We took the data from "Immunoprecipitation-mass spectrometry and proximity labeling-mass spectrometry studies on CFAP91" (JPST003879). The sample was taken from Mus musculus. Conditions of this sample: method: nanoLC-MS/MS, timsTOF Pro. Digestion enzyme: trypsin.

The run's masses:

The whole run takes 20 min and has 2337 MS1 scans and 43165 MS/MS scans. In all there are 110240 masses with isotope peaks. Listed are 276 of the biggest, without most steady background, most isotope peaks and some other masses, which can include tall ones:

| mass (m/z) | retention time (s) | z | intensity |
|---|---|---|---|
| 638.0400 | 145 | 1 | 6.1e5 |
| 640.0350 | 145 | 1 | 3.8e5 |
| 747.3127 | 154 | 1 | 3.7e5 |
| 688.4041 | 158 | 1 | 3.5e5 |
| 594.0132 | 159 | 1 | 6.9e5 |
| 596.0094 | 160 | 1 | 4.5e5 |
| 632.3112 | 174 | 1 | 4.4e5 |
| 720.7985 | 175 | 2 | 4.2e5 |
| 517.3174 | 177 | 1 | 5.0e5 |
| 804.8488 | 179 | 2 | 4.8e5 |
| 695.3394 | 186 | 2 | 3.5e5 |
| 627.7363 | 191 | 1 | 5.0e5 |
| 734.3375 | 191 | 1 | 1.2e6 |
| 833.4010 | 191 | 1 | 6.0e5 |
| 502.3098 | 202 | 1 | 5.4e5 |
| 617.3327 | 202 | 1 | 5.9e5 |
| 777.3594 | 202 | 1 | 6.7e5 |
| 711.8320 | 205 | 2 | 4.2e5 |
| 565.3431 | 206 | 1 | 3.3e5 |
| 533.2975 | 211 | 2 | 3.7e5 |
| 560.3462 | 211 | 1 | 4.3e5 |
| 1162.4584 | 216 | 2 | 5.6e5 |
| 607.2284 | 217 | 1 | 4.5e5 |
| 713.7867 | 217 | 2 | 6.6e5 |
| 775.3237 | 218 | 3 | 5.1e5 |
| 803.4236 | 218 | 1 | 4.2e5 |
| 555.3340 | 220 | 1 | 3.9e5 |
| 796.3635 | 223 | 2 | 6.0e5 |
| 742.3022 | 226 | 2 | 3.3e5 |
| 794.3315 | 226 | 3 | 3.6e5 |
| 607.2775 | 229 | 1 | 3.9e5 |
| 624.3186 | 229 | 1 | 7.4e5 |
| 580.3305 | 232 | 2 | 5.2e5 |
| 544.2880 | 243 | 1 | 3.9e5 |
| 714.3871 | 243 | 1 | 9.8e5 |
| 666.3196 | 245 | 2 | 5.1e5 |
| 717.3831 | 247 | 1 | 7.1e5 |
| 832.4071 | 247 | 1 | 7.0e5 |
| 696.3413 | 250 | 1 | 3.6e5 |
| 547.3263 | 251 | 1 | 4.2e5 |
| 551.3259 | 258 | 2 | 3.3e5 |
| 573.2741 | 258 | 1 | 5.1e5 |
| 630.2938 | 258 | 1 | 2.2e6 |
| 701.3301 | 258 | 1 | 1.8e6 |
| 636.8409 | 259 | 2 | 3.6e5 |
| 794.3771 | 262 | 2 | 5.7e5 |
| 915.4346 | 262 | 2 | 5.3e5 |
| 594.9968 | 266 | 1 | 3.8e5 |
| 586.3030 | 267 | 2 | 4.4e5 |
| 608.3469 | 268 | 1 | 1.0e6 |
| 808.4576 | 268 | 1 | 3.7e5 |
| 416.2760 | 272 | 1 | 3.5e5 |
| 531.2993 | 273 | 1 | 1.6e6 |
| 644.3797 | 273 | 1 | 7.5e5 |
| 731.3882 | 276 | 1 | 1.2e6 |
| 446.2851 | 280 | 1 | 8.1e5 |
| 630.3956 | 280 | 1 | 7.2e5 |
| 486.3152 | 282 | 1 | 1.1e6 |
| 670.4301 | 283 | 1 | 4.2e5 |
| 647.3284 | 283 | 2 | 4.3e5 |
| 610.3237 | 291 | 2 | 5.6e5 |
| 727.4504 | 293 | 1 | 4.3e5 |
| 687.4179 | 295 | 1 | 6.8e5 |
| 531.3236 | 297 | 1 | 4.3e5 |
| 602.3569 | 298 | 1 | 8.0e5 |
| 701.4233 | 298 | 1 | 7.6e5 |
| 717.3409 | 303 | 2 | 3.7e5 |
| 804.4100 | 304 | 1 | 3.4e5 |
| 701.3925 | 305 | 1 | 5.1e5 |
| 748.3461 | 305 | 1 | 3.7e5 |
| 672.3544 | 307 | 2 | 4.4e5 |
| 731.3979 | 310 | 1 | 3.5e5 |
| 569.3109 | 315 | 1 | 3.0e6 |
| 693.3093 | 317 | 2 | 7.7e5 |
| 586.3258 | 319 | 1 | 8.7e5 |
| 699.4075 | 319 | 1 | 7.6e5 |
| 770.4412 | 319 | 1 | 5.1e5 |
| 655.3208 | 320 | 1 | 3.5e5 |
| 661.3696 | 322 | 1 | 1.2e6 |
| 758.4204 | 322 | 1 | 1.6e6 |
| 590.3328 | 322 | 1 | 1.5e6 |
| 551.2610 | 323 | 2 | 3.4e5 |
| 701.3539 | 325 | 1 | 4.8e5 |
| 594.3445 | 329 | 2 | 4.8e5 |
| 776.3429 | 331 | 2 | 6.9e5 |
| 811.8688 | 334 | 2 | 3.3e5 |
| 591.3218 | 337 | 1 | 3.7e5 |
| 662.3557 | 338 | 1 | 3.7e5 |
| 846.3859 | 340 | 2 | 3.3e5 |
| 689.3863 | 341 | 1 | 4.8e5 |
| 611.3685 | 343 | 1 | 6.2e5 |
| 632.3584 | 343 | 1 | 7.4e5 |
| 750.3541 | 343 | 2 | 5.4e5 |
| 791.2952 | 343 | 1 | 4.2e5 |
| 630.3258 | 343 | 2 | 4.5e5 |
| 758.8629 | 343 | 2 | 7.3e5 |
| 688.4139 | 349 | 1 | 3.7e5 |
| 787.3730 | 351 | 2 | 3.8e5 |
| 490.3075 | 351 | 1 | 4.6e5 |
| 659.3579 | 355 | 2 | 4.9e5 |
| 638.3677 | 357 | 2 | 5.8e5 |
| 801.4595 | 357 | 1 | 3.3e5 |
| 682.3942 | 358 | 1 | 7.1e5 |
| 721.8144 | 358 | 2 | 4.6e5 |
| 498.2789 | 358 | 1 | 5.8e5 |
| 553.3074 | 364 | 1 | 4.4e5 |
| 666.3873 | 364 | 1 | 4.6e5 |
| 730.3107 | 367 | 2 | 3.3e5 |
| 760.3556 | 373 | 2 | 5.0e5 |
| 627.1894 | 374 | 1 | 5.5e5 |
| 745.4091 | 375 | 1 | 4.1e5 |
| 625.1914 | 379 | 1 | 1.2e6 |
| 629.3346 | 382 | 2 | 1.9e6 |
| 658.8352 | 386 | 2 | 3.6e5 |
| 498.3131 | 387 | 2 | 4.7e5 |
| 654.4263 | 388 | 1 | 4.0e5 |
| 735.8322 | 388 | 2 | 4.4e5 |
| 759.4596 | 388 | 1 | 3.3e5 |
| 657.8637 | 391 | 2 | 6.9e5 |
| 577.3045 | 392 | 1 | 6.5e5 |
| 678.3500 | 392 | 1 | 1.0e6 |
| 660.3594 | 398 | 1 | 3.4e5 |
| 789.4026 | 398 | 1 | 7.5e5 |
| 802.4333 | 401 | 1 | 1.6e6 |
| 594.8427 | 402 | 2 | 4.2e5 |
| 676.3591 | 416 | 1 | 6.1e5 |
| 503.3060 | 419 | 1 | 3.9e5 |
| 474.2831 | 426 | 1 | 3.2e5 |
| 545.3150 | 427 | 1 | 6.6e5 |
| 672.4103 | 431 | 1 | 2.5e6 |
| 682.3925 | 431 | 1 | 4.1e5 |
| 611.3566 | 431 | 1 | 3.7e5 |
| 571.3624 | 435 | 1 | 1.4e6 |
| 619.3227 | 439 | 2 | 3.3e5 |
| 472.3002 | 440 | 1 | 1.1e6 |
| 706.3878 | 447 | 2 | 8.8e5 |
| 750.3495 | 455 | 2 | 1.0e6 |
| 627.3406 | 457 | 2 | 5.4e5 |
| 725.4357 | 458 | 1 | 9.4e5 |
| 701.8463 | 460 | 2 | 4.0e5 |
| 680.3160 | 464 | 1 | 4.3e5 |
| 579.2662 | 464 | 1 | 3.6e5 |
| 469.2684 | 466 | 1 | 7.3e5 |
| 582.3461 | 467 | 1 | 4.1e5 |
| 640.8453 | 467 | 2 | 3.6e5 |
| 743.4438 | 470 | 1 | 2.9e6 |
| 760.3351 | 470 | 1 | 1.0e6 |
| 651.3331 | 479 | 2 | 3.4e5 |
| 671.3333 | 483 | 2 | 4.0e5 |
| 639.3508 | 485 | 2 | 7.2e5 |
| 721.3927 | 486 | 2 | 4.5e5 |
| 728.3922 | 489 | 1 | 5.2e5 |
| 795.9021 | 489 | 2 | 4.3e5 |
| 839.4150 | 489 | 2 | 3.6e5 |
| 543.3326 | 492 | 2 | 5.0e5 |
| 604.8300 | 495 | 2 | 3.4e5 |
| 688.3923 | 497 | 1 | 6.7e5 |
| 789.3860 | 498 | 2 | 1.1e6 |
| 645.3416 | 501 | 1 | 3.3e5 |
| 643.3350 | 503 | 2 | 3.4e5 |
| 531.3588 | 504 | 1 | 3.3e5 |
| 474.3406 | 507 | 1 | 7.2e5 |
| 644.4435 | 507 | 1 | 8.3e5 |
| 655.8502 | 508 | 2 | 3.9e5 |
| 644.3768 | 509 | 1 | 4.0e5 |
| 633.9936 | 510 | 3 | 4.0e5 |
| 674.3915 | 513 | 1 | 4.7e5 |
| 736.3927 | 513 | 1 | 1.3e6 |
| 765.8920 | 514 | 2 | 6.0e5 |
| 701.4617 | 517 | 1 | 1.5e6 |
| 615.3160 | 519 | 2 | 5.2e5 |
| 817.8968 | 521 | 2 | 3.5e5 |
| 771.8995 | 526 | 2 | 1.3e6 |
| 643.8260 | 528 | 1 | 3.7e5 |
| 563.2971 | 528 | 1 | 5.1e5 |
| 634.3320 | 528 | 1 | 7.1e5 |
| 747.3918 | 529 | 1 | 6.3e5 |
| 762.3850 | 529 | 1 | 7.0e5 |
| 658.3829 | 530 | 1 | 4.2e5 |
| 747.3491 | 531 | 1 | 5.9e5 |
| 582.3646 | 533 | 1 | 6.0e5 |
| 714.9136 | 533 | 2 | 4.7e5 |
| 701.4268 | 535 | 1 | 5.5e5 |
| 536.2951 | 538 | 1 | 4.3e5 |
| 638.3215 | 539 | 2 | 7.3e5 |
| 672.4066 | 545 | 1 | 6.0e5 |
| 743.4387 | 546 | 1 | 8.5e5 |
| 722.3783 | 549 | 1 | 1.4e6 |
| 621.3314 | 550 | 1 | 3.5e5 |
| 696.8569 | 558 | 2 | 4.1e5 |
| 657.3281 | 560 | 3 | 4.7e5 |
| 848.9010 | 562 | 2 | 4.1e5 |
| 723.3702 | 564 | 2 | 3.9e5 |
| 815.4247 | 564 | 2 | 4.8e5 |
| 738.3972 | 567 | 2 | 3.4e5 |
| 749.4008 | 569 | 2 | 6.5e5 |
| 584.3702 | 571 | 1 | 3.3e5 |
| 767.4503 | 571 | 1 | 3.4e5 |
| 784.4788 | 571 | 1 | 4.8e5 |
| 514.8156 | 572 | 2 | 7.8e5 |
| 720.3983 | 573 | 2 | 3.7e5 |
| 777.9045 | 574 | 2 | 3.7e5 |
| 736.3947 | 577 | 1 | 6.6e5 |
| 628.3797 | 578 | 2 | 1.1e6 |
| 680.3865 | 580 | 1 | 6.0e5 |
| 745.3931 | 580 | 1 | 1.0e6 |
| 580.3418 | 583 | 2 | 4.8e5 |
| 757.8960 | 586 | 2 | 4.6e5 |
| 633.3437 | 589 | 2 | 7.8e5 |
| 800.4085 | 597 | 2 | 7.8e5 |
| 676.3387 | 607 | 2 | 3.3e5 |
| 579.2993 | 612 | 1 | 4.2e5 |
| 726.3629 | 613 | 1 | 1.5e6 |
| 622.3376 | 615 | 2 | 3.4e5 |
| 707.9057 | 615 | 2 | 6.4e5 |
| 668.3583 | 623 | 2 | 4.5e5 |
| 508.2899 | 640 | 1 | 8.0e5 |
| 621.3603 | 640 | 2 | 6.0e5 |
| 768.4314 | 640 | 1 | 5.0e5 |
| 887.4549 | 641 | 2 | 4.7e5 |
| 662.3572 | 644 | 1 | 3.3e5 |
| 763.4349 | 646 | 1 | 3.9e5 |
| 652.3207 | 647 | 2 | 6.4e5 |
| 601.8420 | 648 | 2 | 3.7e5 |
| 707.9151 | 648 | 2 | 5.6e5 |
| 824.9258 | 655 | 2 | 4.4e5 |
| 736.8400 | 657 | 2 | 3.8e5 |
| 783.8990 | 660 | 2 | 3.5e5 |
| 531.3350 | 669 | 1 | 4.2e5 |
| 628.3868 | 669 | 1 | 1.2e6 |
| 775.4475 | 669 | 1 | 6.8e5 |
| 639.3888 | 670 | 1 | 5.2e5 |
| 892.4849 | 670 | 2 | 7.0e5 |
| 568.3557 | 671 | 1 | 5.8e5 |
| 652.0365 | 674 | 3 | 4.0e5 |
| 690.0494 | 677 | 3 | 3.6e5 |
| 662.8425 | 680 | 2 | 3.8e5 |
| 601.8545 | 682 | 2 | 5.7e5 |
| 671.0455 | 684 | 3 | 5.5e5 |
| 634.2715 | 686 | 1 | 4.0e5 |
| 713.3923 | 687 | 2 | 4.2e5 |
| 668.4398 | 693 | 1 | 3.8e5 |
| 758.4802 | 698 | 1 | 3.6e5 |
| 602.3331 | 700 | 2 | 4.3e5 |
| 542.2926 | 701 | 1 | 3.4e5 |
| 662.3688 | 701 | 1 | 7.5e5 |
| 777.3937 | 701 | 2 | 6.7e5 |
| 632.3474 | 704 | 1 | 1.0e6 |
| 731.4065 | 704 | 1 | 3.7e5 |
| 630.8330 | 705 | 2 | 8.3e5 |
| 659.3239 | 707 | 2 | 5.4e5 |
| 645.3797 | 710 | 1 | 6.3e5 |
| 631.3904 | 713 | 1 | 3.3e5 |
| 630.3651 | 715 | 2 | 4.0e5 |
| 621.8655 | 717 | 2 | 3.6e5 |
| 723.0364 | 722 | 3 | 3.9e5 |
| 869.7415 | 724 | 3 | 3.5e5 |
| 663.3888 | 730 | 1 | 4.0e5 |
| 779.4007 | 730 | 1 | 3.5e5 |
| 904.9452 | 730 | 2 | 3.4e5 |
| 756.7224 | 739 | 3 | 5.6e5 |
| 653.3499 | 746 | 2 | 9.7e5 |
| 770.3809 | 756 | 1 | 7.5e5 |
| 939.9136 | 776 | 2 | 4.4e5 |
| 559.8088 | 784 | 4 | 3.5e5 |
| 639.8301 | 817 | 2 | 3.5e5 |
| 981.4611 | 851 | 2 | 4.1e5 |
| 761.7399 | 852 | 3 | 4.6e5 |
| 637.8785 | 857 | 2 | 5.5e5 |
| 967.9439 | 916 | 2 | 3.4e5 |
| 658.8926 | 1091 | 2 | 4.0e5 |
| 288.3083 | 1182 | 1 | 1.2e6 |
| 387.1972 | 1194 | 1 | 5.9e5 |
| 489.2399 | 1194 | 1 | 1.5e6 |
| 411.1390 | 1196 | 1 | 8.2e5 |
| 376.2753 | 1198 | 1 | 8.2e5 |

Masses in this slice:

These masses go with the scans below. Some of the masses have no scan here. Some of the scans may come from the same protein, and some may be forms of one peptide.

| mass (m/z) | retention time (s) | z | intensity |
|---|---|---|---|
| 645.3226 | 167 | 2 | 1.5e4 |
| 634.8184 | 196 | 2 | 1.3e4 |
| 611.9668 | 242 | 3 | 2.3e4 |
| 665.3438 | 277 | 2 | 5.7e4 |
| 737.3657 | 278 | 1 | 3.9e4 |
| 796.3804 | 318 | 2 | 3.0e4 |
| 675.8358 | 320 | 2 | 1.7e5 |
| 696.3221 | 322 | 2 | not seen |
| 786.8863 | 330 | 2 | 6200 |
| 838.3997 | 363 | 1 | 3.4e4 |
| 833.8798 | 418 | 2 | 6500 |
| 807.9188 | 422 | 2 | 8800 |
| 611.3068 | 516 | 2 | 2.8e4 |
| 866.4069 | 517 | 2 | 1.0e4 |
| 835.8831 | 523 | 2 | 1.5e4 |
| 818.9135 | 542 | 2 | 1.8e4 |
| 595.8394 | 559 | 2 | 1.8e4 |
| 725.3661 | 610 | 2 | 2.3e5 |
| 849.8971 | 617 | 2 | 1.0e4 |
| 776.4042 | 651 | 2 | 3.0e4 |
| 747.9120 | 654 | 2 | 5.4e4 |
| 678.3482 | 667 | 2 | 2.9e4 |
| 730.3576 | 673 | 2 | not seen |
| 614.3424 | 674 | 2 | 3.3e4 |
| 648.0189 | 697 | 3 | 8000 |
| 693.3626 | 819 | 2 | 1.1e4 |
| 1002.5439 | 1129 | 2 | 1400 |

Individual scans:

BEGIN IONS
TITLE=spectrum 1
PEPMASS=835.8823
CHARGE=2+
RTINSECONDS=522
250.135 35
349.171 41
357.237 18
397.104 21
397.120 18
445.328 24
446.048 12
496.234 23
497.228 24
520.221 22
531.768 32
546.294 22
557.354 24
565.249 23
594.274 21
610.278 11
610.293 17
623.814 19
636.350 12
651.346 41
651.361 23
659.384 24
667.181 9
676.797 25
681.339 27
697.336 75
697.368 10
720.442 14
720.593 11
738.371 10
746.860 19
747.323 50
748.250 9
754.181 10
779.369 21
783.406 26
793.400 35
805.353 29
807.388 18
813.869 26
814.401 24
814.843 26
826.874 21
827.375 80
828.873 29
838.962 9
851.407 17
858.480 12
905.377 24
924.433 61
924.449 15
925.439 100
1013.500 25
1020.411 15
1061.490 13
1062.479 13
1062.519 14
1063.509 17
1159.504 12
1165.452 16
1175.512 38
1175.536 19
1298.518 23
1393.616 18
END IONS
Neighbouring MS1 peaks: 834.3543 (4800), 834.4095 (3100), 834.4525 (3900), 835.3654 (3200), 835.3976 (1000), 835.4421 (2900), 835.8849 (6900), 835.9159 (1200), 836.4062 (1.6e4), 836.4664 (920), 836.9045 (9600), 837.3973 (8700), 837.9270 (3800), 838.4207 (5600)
Leading candidate: not identified

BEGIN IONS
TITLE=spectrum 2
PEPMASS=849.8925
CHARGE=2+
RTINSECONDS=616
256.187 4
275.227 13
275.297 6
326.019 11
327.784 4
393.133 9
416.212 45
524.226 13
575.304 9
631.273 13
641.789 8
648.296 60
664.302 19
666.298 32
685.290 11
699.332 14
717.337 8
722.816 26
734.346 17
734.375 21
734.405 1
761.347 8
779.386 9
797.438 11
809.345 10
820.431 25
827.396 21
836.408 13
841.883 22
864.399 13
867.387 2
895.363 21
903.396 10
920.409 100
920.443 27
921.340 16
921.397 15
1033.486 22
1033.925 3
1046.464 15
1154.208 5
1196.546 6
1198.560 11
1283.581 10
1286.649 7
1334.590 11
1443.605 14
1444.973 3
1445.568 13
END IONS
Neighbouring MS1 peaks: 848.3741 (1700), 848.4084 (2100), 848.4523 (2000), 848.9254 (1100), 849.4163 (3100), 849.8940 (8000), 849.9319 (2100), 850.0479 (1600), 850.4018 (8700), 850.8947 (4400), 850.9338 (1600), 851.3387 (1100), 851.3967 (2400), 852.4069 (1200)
Leading candidate: (+57.02)-VVC(+57.02)SYLGENALC(+57.02)EK [likely, 65%]
Peak labels: 666.298 is b5; 717.337 is y6-NH3; 734.346 is y6; 761.347 is b6-H2O; 779.386 is b6; 836.408 is b7; 903.396 is y8-NH3; 920.409 is y8; 1033.486 is y9; 1196.546 is y10; 1283.581 is y11; 1443.605 is y12

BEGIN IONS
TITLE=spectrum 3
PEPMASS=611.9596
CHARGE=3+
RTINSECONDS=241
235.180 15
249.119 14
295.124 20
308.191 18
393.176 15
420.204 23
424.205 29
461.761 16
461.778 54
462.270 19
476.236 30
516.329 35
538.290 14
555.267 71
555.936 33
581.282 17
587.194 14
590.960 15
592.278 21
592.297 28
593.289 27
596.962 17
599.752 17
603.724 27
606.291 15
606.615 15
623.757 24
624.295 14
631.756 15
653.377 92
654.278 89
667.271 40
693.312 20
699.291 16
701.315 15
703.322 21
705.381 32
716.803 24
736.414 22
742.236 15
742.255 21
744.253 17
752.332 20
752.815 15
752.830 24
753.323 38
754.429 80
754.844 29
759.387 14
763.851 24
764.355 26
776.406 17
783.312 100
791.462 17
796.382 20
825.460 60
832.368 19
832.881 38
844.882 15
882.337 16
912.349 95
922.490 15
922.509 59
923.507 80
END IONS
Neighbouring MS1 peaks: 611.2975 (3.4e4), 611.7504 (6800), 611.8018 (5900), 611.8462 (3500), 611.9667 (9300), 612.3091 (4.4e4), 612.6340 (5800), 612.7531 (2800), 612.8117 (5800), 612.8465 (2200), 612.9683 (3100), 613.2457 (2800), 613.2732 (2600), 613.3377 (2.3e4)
Leading candidate: (+57.02)-IHEGC(+57.02)EEPATHNALAK [likely, 65%]; or IH(+57.02)EGC(+57.02)EEPATHNALAK [unlikely, 20%]
The peaks do not settle the modification site.
Peak labels (best match): 461.761 is y9^2+; 606.291 is p-NH3^3+; 653.377 is y6; 654.278 is b5; 716.803 is b12^2+; 736.414 is y7-H2O; 752.332 is b13^2+; 752.830 is b13^2+ 13C; 754.429 is y7; 754.844 is y14-H2O^2+; 763.851 is y14^2+; 764.355 is y14^2+ 13C; 783.312 is b6; 825.460 is y8; 832.368 is y15^2+; 912.349 is b7; 922.509 is y9

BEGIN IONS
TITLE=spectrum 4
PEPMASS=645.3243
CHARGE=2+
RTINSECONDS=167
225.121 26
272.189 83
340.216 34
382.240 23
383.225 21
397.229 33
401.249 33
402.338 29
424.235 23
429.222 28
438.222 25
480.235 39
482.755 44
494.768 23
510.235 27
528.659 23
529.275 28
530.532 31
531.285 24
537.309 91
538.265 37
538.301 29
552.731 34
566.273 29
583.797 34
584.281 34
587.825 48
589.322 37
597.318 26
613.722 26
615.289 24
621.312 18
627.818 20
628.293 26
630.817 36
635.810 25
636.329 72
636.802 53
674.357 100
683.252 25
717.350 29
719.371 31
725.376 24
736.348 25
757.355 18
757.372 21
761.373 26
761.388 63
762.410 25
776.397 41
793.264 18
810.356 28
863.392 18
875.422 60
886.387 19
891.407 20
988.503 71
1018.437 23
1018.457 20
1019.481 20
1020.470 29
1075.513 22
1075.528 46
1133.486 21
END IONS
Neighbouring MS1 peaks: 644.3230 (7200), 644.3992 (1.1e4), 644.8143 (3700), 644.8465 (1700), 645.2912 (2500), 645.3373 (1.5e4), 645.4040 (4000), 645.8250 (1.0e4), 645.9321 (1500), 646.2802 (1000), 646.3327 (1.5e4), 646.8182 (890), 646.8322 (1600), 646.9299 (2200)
Leading candidate: DVSLNSHHQPR [confident, 99%]
Peak labels: 438.222 is y7^2+; 529.275 is y9-H2O^2+; 538.265 is y9^2+; 636.802 is p-NH3^2+; 674.357 is y5; 761.373 is y6; 875.422 is y7; 988.503 is y8; 1018.457 is b9; 1075.528 is y9

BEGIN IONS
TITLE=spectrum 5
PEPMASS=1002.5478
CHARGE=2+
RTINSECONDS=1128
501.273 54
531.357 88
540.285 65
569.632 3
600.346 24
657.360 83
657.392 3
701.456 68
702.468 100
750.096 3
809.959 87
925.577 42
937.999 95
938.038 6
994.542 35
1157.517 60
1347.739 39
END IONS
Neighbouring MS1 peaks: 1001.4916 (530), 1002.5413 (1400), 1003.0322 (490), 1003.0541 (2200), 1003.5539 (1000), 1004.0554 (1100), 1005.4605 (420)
Leading candidate: IVSSNVGVDDFGLGILLASK [probable, 90%]
Peak labels: 501.273 is b5; 531.357 is y5; 600.346 is b6; 657.360 is b7; 701.456 is y7; 1347.739 is y13

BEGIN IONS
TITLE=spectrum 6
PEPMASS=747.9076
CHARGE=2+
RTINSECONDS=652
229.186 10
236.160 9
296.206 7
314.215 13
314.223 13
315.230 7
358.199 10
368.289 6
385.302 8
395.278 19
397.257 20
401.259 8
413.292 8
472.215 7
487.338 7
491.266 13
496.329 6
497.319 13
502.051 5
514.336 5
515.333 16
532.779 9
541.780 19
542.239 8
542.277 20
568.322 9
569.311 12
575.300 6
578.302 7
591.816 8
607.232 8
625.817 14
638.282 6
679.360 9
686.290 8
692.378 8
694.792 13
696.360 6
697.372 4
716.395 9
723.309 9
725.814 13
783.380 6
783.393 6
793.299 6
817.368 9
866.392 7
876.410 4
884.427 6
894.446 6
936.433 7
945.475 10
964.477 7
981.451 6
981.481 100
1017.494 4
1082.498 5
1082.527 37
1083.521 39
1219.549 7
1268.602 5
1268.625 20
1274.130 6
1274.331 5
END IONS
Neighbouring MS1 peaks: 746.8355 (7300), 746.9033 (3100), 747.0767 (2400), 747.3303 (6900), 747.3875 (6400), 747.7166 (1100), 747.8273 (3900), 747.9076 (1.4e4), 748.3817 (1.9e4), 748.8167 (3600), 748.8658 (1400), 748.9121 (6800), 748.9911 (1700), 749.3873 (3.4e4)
Leading candidate: LLSVTPTSEGYSIK [probable, 90%]
Peak labels: 625.817 is y12-H2O^2+; 783.380 is y7; 884.427 is y8; 981.481 is y9; 1082.527 is y10; 1083.521 is y10 13C; 1268.625 is y12

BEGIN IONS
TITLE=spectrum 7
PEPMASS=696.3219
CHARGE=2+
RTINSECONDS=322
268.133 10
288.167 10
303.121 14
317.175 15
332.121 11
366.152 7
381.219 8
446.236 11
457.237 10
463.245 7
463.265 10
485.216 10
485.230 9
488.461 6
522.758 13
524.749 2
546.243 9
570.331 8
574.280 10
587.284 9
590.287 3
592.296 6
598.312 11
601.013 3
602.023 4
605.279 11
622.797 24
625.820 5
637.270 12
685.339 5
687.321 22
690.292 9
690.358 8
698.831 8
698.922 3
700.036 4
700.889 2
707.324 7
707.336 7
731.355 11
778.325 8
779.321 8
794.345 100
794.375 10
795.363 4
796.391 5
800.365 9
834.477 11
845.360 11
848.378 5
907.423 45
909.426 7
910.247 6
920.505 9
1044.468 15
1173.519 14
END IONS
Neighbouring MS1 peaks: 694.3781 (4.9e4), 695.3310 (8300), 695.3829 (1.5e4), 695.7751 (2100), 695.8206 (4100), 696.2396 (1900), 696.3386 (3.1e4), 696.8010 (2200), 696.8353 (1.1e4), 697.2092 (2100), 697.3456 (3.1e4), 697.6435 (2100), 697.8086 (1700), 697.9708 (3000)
Leading candidate: FAEHISDEC(+57.02)KR [confident, 99%]
Peak labels: 463.245 is y3; 485.216 is b4; 522.758 is y8^2+; 574.280 is y4-H2O; 587.284 is y9^2+; 592.296 is y4; 598.312 is b5; 622.797 is y10^2+; 685.339 is b6; 687.321 is p-H2O^2+; 690.292 is y5-NH3; 707.324 is y5; 794.345 is y6; 800.365 is b7; 907.423 is y7; 1173.519 is y9

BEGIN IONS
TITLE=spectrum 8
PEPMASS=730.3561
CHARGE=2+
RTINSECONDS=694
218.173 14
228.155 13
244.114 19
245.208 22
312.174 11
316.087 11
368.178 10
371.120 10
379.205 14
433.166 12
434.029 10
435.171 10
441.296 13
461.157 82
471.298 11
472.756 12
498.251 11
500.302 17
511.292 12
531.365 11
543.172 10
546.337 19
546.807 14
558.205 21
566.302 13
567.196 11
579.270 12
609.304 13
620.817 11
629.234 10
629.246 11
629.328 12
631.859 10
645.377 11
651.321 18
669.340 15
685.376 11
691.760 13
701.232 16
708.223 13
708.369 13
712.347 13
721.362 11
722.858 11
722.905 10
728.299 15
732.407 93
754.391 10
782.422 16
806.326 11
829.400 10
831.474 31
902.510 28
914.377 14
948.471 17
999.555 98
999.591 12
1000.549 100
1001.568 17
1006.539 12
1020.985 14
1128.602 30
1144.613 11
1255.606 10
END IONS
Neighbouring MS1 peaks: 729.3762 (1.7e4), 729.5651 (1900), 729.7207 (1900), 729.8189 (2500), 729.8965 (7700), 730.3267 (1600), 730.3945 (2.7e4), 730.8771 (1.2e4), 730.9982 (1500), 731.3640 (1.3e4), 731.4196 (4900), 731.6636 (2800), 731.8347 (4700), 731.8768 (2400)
Leading candidate: (+57.02)-C(+57.02)NEPAVWSQLAK [likely, 70%]
Peak labels: 558.205 is b4; 629.234 is b5; 721.362 is p-H2O^2+; 728.299 is b6; 732.407 is y6; 831.474 is y7; 902.510 is y8; 914.377 is b7; 999.555 is y9; 1128.602 is y10

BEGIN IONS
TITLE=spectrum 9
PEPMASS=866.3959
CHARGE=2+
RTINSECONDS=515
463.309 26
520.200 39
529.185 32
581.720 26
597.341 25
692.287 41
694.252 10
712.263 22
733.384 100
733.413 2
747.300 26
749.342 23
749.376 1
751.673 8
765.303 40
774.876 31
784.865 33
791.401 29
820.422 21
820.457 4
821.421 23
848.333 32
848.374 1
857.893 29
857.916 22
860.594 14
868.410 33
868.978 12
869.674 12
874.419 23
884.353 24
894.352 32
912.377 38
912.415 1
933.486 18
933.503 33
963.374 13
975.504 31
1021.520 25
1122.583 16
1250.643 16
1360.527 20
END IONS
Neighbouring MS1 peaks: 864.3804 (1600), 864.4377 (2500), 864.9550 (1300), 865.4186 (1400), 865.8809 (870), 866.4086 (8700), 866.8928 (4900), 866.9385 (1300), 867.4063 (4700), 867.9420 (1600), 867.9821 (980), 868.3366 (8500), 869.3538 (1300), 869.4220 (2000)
Leading candidate: FSSC(+57.02)ETSLSPYTPQK [probable, 90%]
Peak labels: 694.252 is b6-H2O; 712.263 is b6; 733.384 is y6; 749.342 is y13^2+; 820.422 is y7; 857.893 is p-NH3^2+; 894.352 is b8-H2O; 912.377 is b8; 933.503 is y8; 1250.643 is y11

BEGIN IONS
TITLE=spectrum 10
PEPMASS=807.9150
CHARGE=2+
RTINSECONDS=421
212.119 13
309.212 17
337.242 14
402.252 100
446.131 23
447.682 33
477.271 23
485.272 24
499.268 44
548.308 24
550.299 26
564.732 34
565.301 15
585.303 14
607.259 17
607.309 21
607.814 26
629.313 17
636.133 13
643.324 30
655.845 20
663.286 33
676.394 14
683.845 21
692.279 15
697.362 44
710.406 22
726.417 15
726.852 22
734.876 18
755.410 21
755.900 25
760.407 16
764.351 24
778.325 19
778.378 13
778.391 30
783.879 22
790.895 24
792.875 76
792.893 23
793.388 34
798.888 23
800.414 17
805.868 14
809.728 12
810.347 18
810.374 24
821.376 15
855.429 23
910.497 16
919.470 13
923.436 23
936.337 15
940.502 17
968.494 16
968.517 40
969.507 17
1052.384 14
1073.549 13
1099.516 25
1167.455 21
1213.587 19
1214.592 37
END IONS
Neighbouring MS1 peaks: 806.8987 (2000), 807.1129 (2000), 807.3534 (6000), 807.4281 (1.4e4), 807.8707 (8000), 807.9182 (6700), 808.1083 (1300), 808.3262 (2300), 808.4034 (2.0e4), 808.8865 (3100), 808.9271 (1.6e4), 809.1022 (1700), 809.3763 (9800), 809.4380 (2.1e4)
Leading candidate: unassigned

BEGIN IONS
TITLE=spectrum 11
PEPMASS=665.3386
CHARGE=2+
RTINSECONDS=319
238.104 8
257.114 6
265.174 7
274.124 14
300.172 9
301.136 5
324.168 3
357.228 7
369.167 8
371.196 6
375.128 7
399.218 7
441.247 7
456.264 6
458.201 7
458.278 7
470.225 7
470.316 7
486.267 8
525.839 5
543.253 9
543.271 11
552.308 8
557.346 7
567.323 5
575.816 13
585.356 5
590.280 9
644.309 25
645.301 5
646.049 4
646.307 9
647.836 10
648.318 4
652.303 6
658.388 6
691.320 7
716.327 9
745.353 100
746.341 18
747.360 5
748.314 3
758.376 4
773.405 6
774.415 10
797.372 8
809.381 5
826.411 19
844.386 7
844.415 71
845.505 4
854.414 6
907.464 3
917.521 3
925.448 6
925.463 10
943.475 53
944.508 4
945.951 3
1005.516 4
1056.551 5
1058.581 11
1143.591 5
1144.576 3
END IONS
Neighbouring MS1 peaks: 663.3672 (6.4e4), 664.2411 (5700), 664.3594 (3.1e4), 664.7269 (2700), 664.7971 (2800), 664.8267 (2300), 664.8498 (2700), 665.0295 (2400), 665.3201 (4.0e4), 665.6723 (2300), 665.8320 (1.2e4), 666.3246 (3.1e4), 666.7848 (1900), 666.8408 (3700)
Leading candidate: DASLVVTTSGDHK [confident, 99%]
Peak labels: 543.253 is y5; 567.323 is b6-H2O; 644.309 is y6; 745.353 is y7; 826.411 is y8-H2O; 844.415 is y8; 925.463 is y9-H2O; 943.475 is y9; 1056.551 is y10; 1143.591 is y11

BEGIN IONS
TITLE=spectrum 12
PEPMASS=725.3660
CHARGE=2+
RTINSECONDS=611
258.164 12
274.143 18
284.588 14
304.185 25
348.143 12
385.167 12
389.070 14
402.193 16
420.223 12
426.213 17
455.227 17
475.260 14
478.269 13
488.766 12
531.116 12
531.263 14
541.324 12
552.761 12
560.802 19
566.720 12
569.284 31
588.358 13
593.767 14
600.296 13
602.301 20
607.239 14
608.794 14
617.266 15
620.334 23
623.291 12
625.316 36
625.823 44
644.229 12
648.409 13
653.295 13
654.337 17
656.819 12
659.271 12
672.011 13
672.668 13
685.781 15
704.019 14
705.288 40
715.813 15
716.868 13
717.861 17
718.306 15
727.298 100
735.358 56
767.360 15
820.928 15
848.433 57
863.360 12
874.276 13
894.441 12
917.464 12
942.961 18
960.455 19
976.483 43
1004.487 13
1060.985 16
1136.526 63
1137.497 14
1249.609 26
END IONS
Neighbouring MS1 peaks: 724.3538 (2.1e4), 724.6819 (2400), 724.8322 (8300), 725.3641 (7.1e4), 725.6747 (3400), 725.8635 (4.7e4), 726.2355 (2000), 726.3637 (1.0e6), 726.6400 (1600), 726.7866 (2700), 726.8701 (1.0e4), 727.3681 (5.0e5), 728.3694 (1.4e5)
Leading candidate: SIIC(+57.02)QIDTVEGSK [confident, 99%]
Peak labels: 274.143 is y3-NH3; 402.193 is y4-H2O; 602.301 is b5; 620.334 is y6; 625.316 is y11^2+; 625.823 is y11^2+ 13C; 735.358 is y7; 848.433 is y8; 976.483 is y9; 1136.526 is y10; 1249.609 is y11

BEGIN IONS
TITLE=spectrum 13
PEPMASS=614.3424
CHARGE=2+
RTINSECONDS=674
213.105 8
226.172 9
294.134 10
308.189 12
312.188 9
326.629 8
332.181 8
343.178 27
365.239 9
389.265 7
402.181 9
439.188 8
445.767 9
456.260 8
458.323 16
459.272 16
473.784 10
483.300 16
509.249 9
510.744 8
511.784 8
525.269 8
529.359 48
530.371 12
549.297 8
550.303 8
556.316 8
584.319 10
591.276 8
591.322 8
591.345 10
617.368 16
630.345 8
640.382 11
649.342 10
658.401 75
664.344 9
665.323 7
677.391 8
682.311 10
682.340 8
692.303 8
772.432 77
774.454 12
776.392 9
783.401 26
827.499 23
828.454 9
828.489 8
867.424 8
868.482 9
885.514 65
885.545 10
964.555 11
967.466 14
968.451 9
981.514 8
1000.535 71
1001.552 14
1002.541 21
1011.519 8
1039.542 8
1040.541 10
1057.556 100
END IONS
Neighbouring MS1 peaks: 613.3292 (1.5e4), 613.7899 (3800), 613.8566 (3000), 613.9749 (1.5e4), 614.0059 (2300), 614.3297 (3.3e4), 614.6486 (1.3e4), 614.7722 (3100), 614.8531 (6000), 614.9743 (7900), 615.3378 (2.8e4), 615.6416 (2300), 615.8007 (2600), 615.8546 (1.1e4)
Leading candidate: LGRELADLQGR [unlikely, 25%]
Peak labels: 343.178 is y3-NH3; 456.260 is b4; 549.297 is y10-NH3^2+; 640.382 is b6; 772.432 is y7; 868.482 is b8; 1040.541 is y9-NH3; 1057.556 is y9

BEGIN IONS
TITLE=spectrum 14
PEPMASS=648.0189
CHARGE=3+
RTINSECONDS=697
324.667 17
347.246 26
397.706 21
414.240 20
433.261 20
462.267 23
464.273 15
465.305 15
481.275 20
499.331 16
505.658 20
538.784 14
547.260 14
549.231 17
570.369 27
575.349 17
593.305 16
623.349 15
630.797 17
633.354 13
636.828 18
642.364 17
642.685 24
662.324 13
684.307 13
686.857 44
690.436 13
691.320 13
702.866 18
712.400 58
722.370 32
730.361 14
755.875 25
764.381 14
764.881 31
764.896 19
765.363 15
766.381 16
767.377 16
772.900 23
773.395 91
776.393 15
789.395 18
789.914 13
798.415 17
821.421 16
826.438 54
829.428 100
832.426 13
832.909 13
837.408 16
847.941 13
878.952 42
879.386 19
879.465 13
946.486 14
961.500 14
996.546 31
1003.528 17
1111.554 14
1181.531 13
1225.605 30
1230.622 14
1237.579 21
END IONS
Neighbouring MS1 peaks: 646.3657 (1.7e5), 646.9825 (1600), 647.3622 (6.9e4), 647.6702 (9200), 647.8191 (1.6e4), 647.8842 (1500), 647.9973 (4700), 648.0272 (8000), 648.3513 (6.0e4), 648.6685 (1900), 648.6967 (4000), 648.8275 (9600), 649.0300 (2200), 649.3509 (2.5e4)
Leading candidate: (+57.02)-KVITAFNDGLNHLDSLK [likely, 65%]; or K(+57.02)VITAFNDGLNHLDSLK [unlikely, 20%]
The peaks do not settle the modification site.
Peak labels (best match): 499.331 is b4; 570.369 is b5; 575.349 is y5; 686.857 is y12^2+; 712.400 is y6; 722.370 is y13^2+; 764.381 is y14-NH3^2+; 772.900 is y14^2+; 789.395 is b14-H2O^2+; 789.914 is b14-NH3^2+; 798.415 is b14^2+; 826.438 is y7; 829.428 is y15^2+; 832.909 is b15-H2O^2+; 878.952 is y16^2+; 946.486 is b8; 996.546 is y9; 1003.528 is b9; 1111.554 is y10; 1225.605 is y11

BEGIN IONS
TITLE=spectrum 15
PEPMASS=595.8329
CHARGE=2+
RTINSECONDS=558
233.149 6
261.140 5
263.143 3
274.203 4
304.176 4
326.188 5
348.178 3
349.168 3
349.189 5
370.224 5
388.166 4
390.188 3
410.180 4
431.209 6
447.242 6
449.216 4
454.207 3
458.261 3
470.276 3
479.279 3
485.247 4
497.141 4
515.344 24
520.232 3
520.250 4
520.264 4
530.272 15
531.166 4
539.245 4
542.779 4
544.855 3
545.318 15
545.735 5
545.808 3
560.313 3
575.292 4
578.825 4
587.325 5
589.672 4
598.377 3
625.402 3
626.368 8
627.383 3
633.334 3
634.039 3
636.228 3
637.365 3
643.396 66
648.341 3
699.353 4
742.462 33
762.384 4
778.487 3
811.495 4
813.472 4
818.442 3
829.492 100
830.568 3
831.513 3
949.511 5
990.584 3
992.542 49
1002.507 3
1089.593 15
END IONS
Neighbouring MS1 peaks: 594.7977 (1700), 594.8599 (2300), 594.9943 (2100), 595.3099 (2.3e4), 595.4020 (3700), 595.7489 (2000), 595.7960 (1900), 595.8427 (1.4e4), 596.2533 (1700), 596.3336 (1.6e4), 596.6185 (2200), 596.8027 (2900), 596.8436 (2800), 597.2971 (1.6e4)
Leading candidate: TPYSVQGLAVR [confident, 99%]
Peak labels: 587.325 is p-NH3^2+; 626.368 is y6-NH3; 643.396 is y6; 742.462 is y7; 811.495 is y8-H2O; 829.492 is y8; 992.542 is y9; 1089.593 is y10

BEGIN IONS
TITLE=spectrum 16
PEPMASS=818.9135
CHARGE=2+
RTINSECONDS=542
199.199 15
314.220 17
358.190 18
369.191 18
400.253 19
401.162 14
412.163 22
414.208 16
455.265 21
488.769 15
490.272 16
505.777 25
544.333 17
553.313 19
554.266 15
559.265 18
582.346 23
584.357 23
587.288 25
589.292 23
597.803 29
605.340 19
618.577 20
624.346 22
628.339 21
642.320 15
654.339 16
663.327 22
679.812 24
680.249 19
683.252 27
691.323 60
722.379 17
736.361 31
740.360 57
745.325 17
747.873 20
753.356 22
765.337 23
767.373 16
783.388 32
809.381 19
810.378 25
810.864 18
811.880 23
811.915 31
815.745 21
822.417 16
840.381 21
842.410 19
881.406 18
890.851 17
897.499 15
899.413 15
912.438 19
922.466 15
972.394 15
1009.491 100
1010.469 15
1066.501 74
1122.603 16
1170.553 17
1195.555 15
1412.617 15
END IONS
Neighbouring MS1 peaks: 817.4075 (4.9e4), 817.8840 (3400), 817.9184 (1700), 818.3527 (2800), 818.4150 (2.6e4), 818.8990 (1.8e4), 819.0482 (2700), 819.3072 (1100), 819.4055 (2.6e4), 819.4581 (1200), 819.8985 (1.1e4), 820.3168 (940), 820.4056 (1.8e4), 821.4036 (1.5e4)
Leading candidate: LLSEQGPATSVTDYR [probable, 90%]
Peak labels: 554.266 is y4; 628.339 is b6; 740.360 is y6; 753.356 is y14-H2O^2+; 912.438 is y8; 1009.491 is y9; 1066.501 is y10

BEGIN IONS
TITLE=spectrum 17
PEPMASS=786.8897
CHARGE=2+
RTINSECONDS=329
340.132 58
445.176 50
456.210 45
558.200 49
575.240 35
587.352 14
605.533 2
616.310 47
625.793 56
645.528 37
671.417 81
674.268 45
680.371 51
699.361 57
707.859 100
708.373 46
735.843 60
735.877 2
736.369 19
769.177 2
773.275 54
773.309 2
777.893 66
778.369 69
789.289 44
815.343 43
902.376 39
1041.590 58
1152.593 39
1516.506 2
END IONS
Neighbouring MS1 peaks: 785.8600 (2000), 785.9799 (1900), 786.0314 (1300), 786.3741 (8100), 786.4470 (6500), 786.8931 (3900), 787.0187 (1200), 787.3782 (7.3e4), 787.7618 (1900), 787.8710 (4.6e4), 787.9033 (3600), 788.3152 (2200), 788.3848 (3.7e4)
Leading candidate: SAEDEAADLPTKPTK [probable, 90%]
Peak labels: 671.417 is y6; 674.268 is b7; 707.859 is y13^2+; 777.893 is p-H2O^2+; 778.369 is p-NH3^2+; 789.289 is b8; 902.376 is b9; 1041.590 is y10

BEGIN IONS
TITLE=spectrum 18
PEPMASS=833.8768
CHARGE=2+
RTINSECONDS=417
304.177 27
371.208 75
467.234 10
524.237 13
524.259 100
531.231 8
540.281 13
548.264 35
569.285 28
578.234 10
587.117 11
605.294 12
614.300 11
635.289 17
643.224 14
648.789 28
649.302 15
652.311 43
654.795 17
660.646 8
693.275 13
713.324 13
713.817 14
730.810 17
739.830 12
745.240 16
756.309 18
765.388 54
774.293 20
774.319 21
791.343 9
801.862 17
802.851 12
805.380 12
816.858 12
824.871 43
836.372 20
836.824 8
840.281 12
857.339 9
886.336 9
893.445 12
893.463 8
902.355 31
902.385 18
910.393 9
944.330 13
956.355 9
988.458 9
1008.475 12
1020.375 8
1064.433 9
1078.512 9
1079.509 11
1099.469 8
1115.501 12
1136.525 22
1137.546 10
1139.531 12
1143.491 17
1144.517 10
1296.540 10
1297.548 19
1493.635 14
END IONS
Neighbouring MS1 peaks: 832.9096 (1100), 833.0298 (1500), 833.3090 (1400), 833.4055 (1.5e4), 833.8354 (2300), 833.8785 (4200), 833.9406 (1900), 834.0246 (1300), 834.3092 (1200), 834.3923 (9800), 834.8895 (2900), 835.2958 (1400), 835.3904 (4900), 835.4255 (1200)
Leading candidate: (+57.02)-LAEC(+57.02)QDQLQGYER [likely, 65%]
Peak labels: 467.234 is y3; 524.237 is y4; 531.231 is b4; 635.289 is y5-NH3; 648.789 is y10^2+; 652.311 is y5; 739.830 is y12-H2O^2+; 756.309 is b6-H2O; 765.388 is y6; 774.319 is b6; 824.871 is p-H2O^2+; 893.445 is y7; 902.355 is b7; 1008.475 is y8; 1136.525 is y9; 1143.491 is b9; 1296.540 is y10

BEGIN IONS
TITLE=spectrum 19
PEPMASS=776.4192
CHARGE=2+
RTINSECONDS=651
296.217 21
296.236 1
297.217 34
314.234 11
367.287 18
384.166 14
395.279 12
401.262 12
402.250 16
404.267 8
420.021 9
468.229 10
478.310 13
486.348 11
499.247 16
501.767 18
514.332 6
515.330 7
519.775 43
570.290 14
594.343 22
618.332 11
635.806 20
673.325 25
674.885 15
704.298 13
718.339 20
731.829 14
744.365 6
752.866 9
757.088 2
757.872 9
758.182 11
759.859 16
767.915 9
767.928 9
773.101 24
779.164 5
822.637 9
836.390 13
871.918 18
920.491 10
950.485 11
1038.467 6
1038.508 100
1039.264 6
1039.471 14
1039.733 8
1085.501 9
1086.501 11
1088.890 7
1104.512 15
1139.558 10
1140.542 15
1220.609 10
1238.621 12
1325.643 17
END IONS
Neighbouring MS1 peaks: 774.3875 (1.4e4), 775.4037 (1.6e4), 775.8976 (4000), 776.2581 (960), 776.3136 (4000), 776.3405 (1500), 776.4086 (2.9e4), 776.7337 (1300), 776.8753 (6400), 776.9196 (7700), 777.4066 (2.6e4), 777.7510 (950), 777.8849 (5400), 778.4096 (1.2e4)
Leading candidate: LLSVTPTSE(+57.02)GYSIK [unlikely, 35%]
Peak labels: 514.332 is b5; 570.290 is y10^2+; 767.915 is p-NH3^2+; 1038.508 is y9; 1139.558 is y10; 1220.609 is y11-H2O; 1238.621 is y11; 1325.643 is y12

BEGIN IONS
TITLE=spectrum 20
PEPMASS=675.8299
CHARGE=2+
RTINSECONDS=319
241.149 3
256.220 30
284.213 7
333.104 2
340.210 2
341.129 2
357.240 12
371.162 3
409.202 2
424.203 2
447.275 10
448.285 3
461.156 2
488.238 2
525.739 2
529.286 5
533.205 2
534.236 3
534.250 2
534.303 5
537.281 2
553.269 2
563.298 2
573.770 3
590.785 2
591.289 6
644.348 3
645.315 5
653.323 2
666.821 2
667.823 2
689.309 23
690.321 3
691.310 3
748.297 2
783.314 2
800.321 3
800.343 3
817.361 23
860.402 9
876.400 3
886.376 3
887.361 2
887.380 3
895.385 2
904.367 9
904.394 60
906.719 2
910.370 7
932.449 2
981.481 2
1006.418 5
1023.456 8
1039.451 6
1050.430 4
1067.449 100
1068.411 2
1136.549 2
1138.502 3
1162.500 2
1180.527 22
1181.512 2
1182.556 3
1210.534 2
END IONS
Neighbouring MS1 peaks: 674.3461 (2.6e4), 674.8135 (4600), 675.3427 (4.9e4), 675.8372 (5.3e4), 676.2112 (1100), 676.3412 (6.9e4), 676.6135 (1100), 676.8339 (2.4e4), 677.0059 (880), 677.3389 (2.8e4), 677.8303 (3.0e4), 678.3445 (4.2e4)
Leading candidate: no confident match

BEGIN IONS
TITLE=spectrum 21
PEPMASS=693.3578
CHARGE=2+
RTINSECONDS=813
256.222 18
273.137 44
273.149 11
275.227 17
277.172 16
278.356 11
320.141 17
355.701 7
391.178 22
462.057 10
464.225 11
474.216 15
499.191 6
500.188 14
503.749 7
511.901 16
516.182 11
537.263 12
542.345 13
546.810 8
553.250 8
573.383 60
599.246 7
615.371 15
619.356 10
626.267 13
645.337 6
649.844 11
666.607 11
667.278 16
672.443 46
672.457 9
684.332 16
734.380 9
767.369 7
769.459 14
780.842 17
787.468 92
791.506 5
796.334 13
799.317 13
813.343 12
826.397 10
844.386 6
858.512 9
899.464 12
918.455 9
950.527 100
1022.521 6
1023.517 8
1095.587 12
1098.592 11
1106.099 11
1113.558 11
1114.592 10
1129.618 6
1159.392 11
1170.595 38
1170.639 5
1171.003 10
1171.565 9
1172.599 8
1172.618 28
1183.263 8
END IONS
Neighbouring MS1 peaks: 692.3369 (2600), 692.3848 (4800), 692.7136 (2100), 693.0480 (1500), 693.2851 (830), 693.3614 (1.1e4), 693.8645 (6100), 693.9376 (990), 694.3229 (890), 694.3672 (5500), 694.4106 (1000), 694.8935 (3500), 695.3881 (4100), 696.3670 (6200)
Leading candidate: SQGYYDVATLLR [confident, 99%]
Peak labels: 573.383 is y5; 599.246 is b5; 649.844 is y11^2+; 672.443 is y6; 769.459 is y7-H2O; 787.468 is y7; 813.343 is b7; 950.527 is y8; 1095.587 is y9-H2O; 1170.595 is y10

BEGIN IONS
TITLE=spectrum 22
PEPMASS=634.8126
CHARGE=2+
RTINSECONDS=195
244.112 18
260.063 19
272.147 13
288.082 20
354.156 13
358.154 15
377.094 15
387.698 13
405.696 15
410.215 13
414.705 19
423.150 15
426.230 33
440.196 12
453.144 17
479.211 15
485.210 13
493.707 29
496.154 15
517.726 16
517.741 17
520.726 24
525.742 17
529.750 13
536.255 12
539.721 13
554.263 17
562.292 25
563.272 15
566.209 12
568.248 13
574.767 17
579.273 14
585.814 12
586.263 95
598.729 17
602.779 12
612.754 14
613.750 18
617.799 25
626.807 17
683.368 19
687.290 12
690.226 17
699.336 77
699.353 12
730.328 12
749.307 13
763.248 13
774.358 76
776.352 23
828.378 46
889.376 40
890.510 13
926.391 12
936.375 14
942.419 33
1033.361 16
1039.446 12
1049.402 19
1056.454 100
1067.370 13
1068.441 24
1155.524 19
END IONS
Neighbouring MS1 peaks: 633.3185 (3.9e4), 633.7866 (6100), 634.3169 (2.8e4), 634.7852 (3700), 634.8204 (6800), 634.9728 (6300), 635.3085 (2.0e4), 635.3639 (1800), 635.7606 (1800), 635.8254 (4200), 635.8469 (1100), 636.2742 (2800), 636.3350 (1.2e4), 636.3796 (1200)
Leading candidate: IVNNEIC(+57.02)NHR [confident, 99%]
Peak labels: 586.263 is y4; 683.368 is b6; 699.336 is y5; 828.378 is y6; 942.419 is y7; 1039.446 is y8-NH3; 1056.454 is y8; 1155.524 is y9

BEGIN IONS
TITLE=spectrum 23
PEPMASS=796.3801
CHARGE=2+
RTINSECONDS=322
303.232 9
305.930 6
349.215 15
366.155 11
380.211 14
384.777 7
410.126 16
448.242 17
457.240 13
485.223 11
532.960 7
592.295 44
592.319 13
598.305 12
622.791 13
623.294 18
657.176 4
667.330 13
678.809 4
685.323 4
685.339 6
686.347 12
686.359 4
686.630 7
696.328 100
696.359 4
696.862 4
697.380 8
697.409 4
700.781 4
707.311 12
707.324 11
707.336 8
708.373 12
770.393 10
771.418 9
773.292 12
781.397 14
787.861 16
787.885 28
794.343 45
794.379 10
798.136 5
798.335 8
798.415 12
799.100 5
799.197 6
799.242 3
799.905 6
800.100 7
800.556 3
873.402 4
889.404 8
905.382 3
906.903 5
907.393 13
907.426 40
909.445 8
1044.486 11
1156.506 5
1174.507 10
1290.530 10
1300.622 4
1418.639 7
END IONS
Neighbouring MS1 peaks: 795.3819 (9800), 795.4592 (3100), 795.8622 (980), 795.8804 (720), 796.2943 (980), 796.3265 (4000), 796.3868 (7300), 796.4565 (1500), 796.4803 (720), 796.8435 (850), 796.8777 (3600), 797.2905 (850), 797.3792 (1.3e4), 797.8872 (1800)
Relative to scan 7, the neutral mass is about 200.12 Da heavier. The peaks in common include that scan's y4, y5, y6, y7 and y10^2+. Moved by the same mass: that scan's b4 to 685.323 (b6 here), b5 to 798.415 (b7 here).
Leading candidate: TVFAEHISDEC(+57.02)KR [confident, 99%]
Peak labels: 592.295 is y4; 622.791 is y10^2+; 623.294 is y10^2+ 13C; 667.330 is b6-H2O; 685.323 is b6; 696.328 is y11^2+; 707.311 is y5; 787.861 is p-NH3^2+; 794.343 is y6; 798.415 is b7; 889.404 is y7-H2O; 907.426 is y7; 1044.486 is y8; 1156.506 is y9-NH3

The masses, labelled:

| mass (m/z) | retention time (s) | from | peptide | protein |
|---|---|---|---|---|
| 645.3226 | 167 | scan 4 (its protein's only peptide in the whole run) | DVSLNSHHQPR | Predicted gene, 56924 (A0A8V5KY98) (rests on one peptide) |
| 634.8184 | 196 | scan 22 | IVNNEIC(+57.02)NHR | Prss46 |
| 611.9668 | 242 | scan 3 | (+57.02)-IHEGC(+57.02)EEPATHNALAK (site uncertain) | Cltc |
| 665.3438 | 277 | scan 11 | DASLVVTTSGDHK | Aamp |
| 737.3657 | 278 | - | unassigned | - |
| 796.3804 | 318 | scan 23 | TVFAEHISDEC(+57.02)KR | Rpl3 |
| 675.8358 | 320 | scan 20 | unassigned | - |
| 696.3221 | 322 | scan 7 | FAEHISDEC(+57.02)KR | Rpl3 |
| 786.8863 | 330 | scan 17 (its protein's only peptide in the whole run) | SAEDEAADLPTKPTK | Pcnp (rests on one peptide) |
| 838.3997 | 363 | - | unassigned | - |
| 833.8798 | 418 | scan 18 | (+57.02)-LAEC(+57.02)QDQLQGYER (uncertain) | Odf2, if the peptide is right |
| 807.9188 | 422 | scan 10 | unassigned | - |
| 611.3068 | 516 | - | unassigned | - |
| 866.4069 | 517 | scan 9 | FSSC(+57.02)ETSLSPYTPQK | Mael |
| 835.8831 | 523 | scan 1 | unassigned | - |
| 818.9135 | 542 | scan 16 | LLSEQGPATSVTDYR | Dnah8 |
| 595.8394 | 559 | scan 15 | TPYSVQGLAVR | Prss46 |
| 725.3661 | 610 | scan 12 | SIIC(+57.02)QIDTVEGSK | Vps13a |
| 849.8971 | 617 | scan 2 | (+57.02)-VVC(+57.02)SYLGENALC(+57.02)EK (uncertain) | Oxct2a (or a close relative), if the peptide is right |
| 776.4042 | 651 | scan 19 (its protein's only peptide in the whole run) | LLSVTPTSE(+57.02)GYSIK (only a guess) | Adissp, if the peptide is right (rests on one peptide) |
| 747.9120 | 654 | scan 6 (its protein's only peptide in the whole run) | LLSVTPTSEGYSIK | Adissp (rests on one peptide) |
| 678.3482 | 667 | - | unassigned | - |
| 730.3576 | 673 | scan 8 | (+57.02)-C(+57.02)NEPAVWSQLAK (uncertain) | Cltc, if the peptide is right |
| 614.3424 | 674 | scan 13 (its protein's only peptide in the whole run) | LGRELADLQGR (only a guess) | Crocc, if the peptide is right (rests on one peptide) |
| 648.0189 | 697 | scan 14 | (+57.02)-KVITAFNDGLNHLDSLK (site uncertain) | Hbb-b1 (or a close relative) |
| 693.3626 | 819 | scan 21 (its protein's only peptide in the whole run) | SQGYYDVATLLR | Tbc1d31 (rests on one peptide) |
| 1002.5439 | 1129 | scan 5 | IVSSNVGVDDFGLGILLASK | Oxct2a (or a close relative) |

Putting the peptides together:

- Scans 7 and 23: 2 peptides of Large ribosomal subunit protein uL3 (Rpl3, P27659). These scans cover residues 104-116 of its 403 residues.
- Scans 15 and 22: 2 peptides of Serine protease 46 (Prss46, Q5M8S2). These scans cover residues 180-200 of its 314 residues.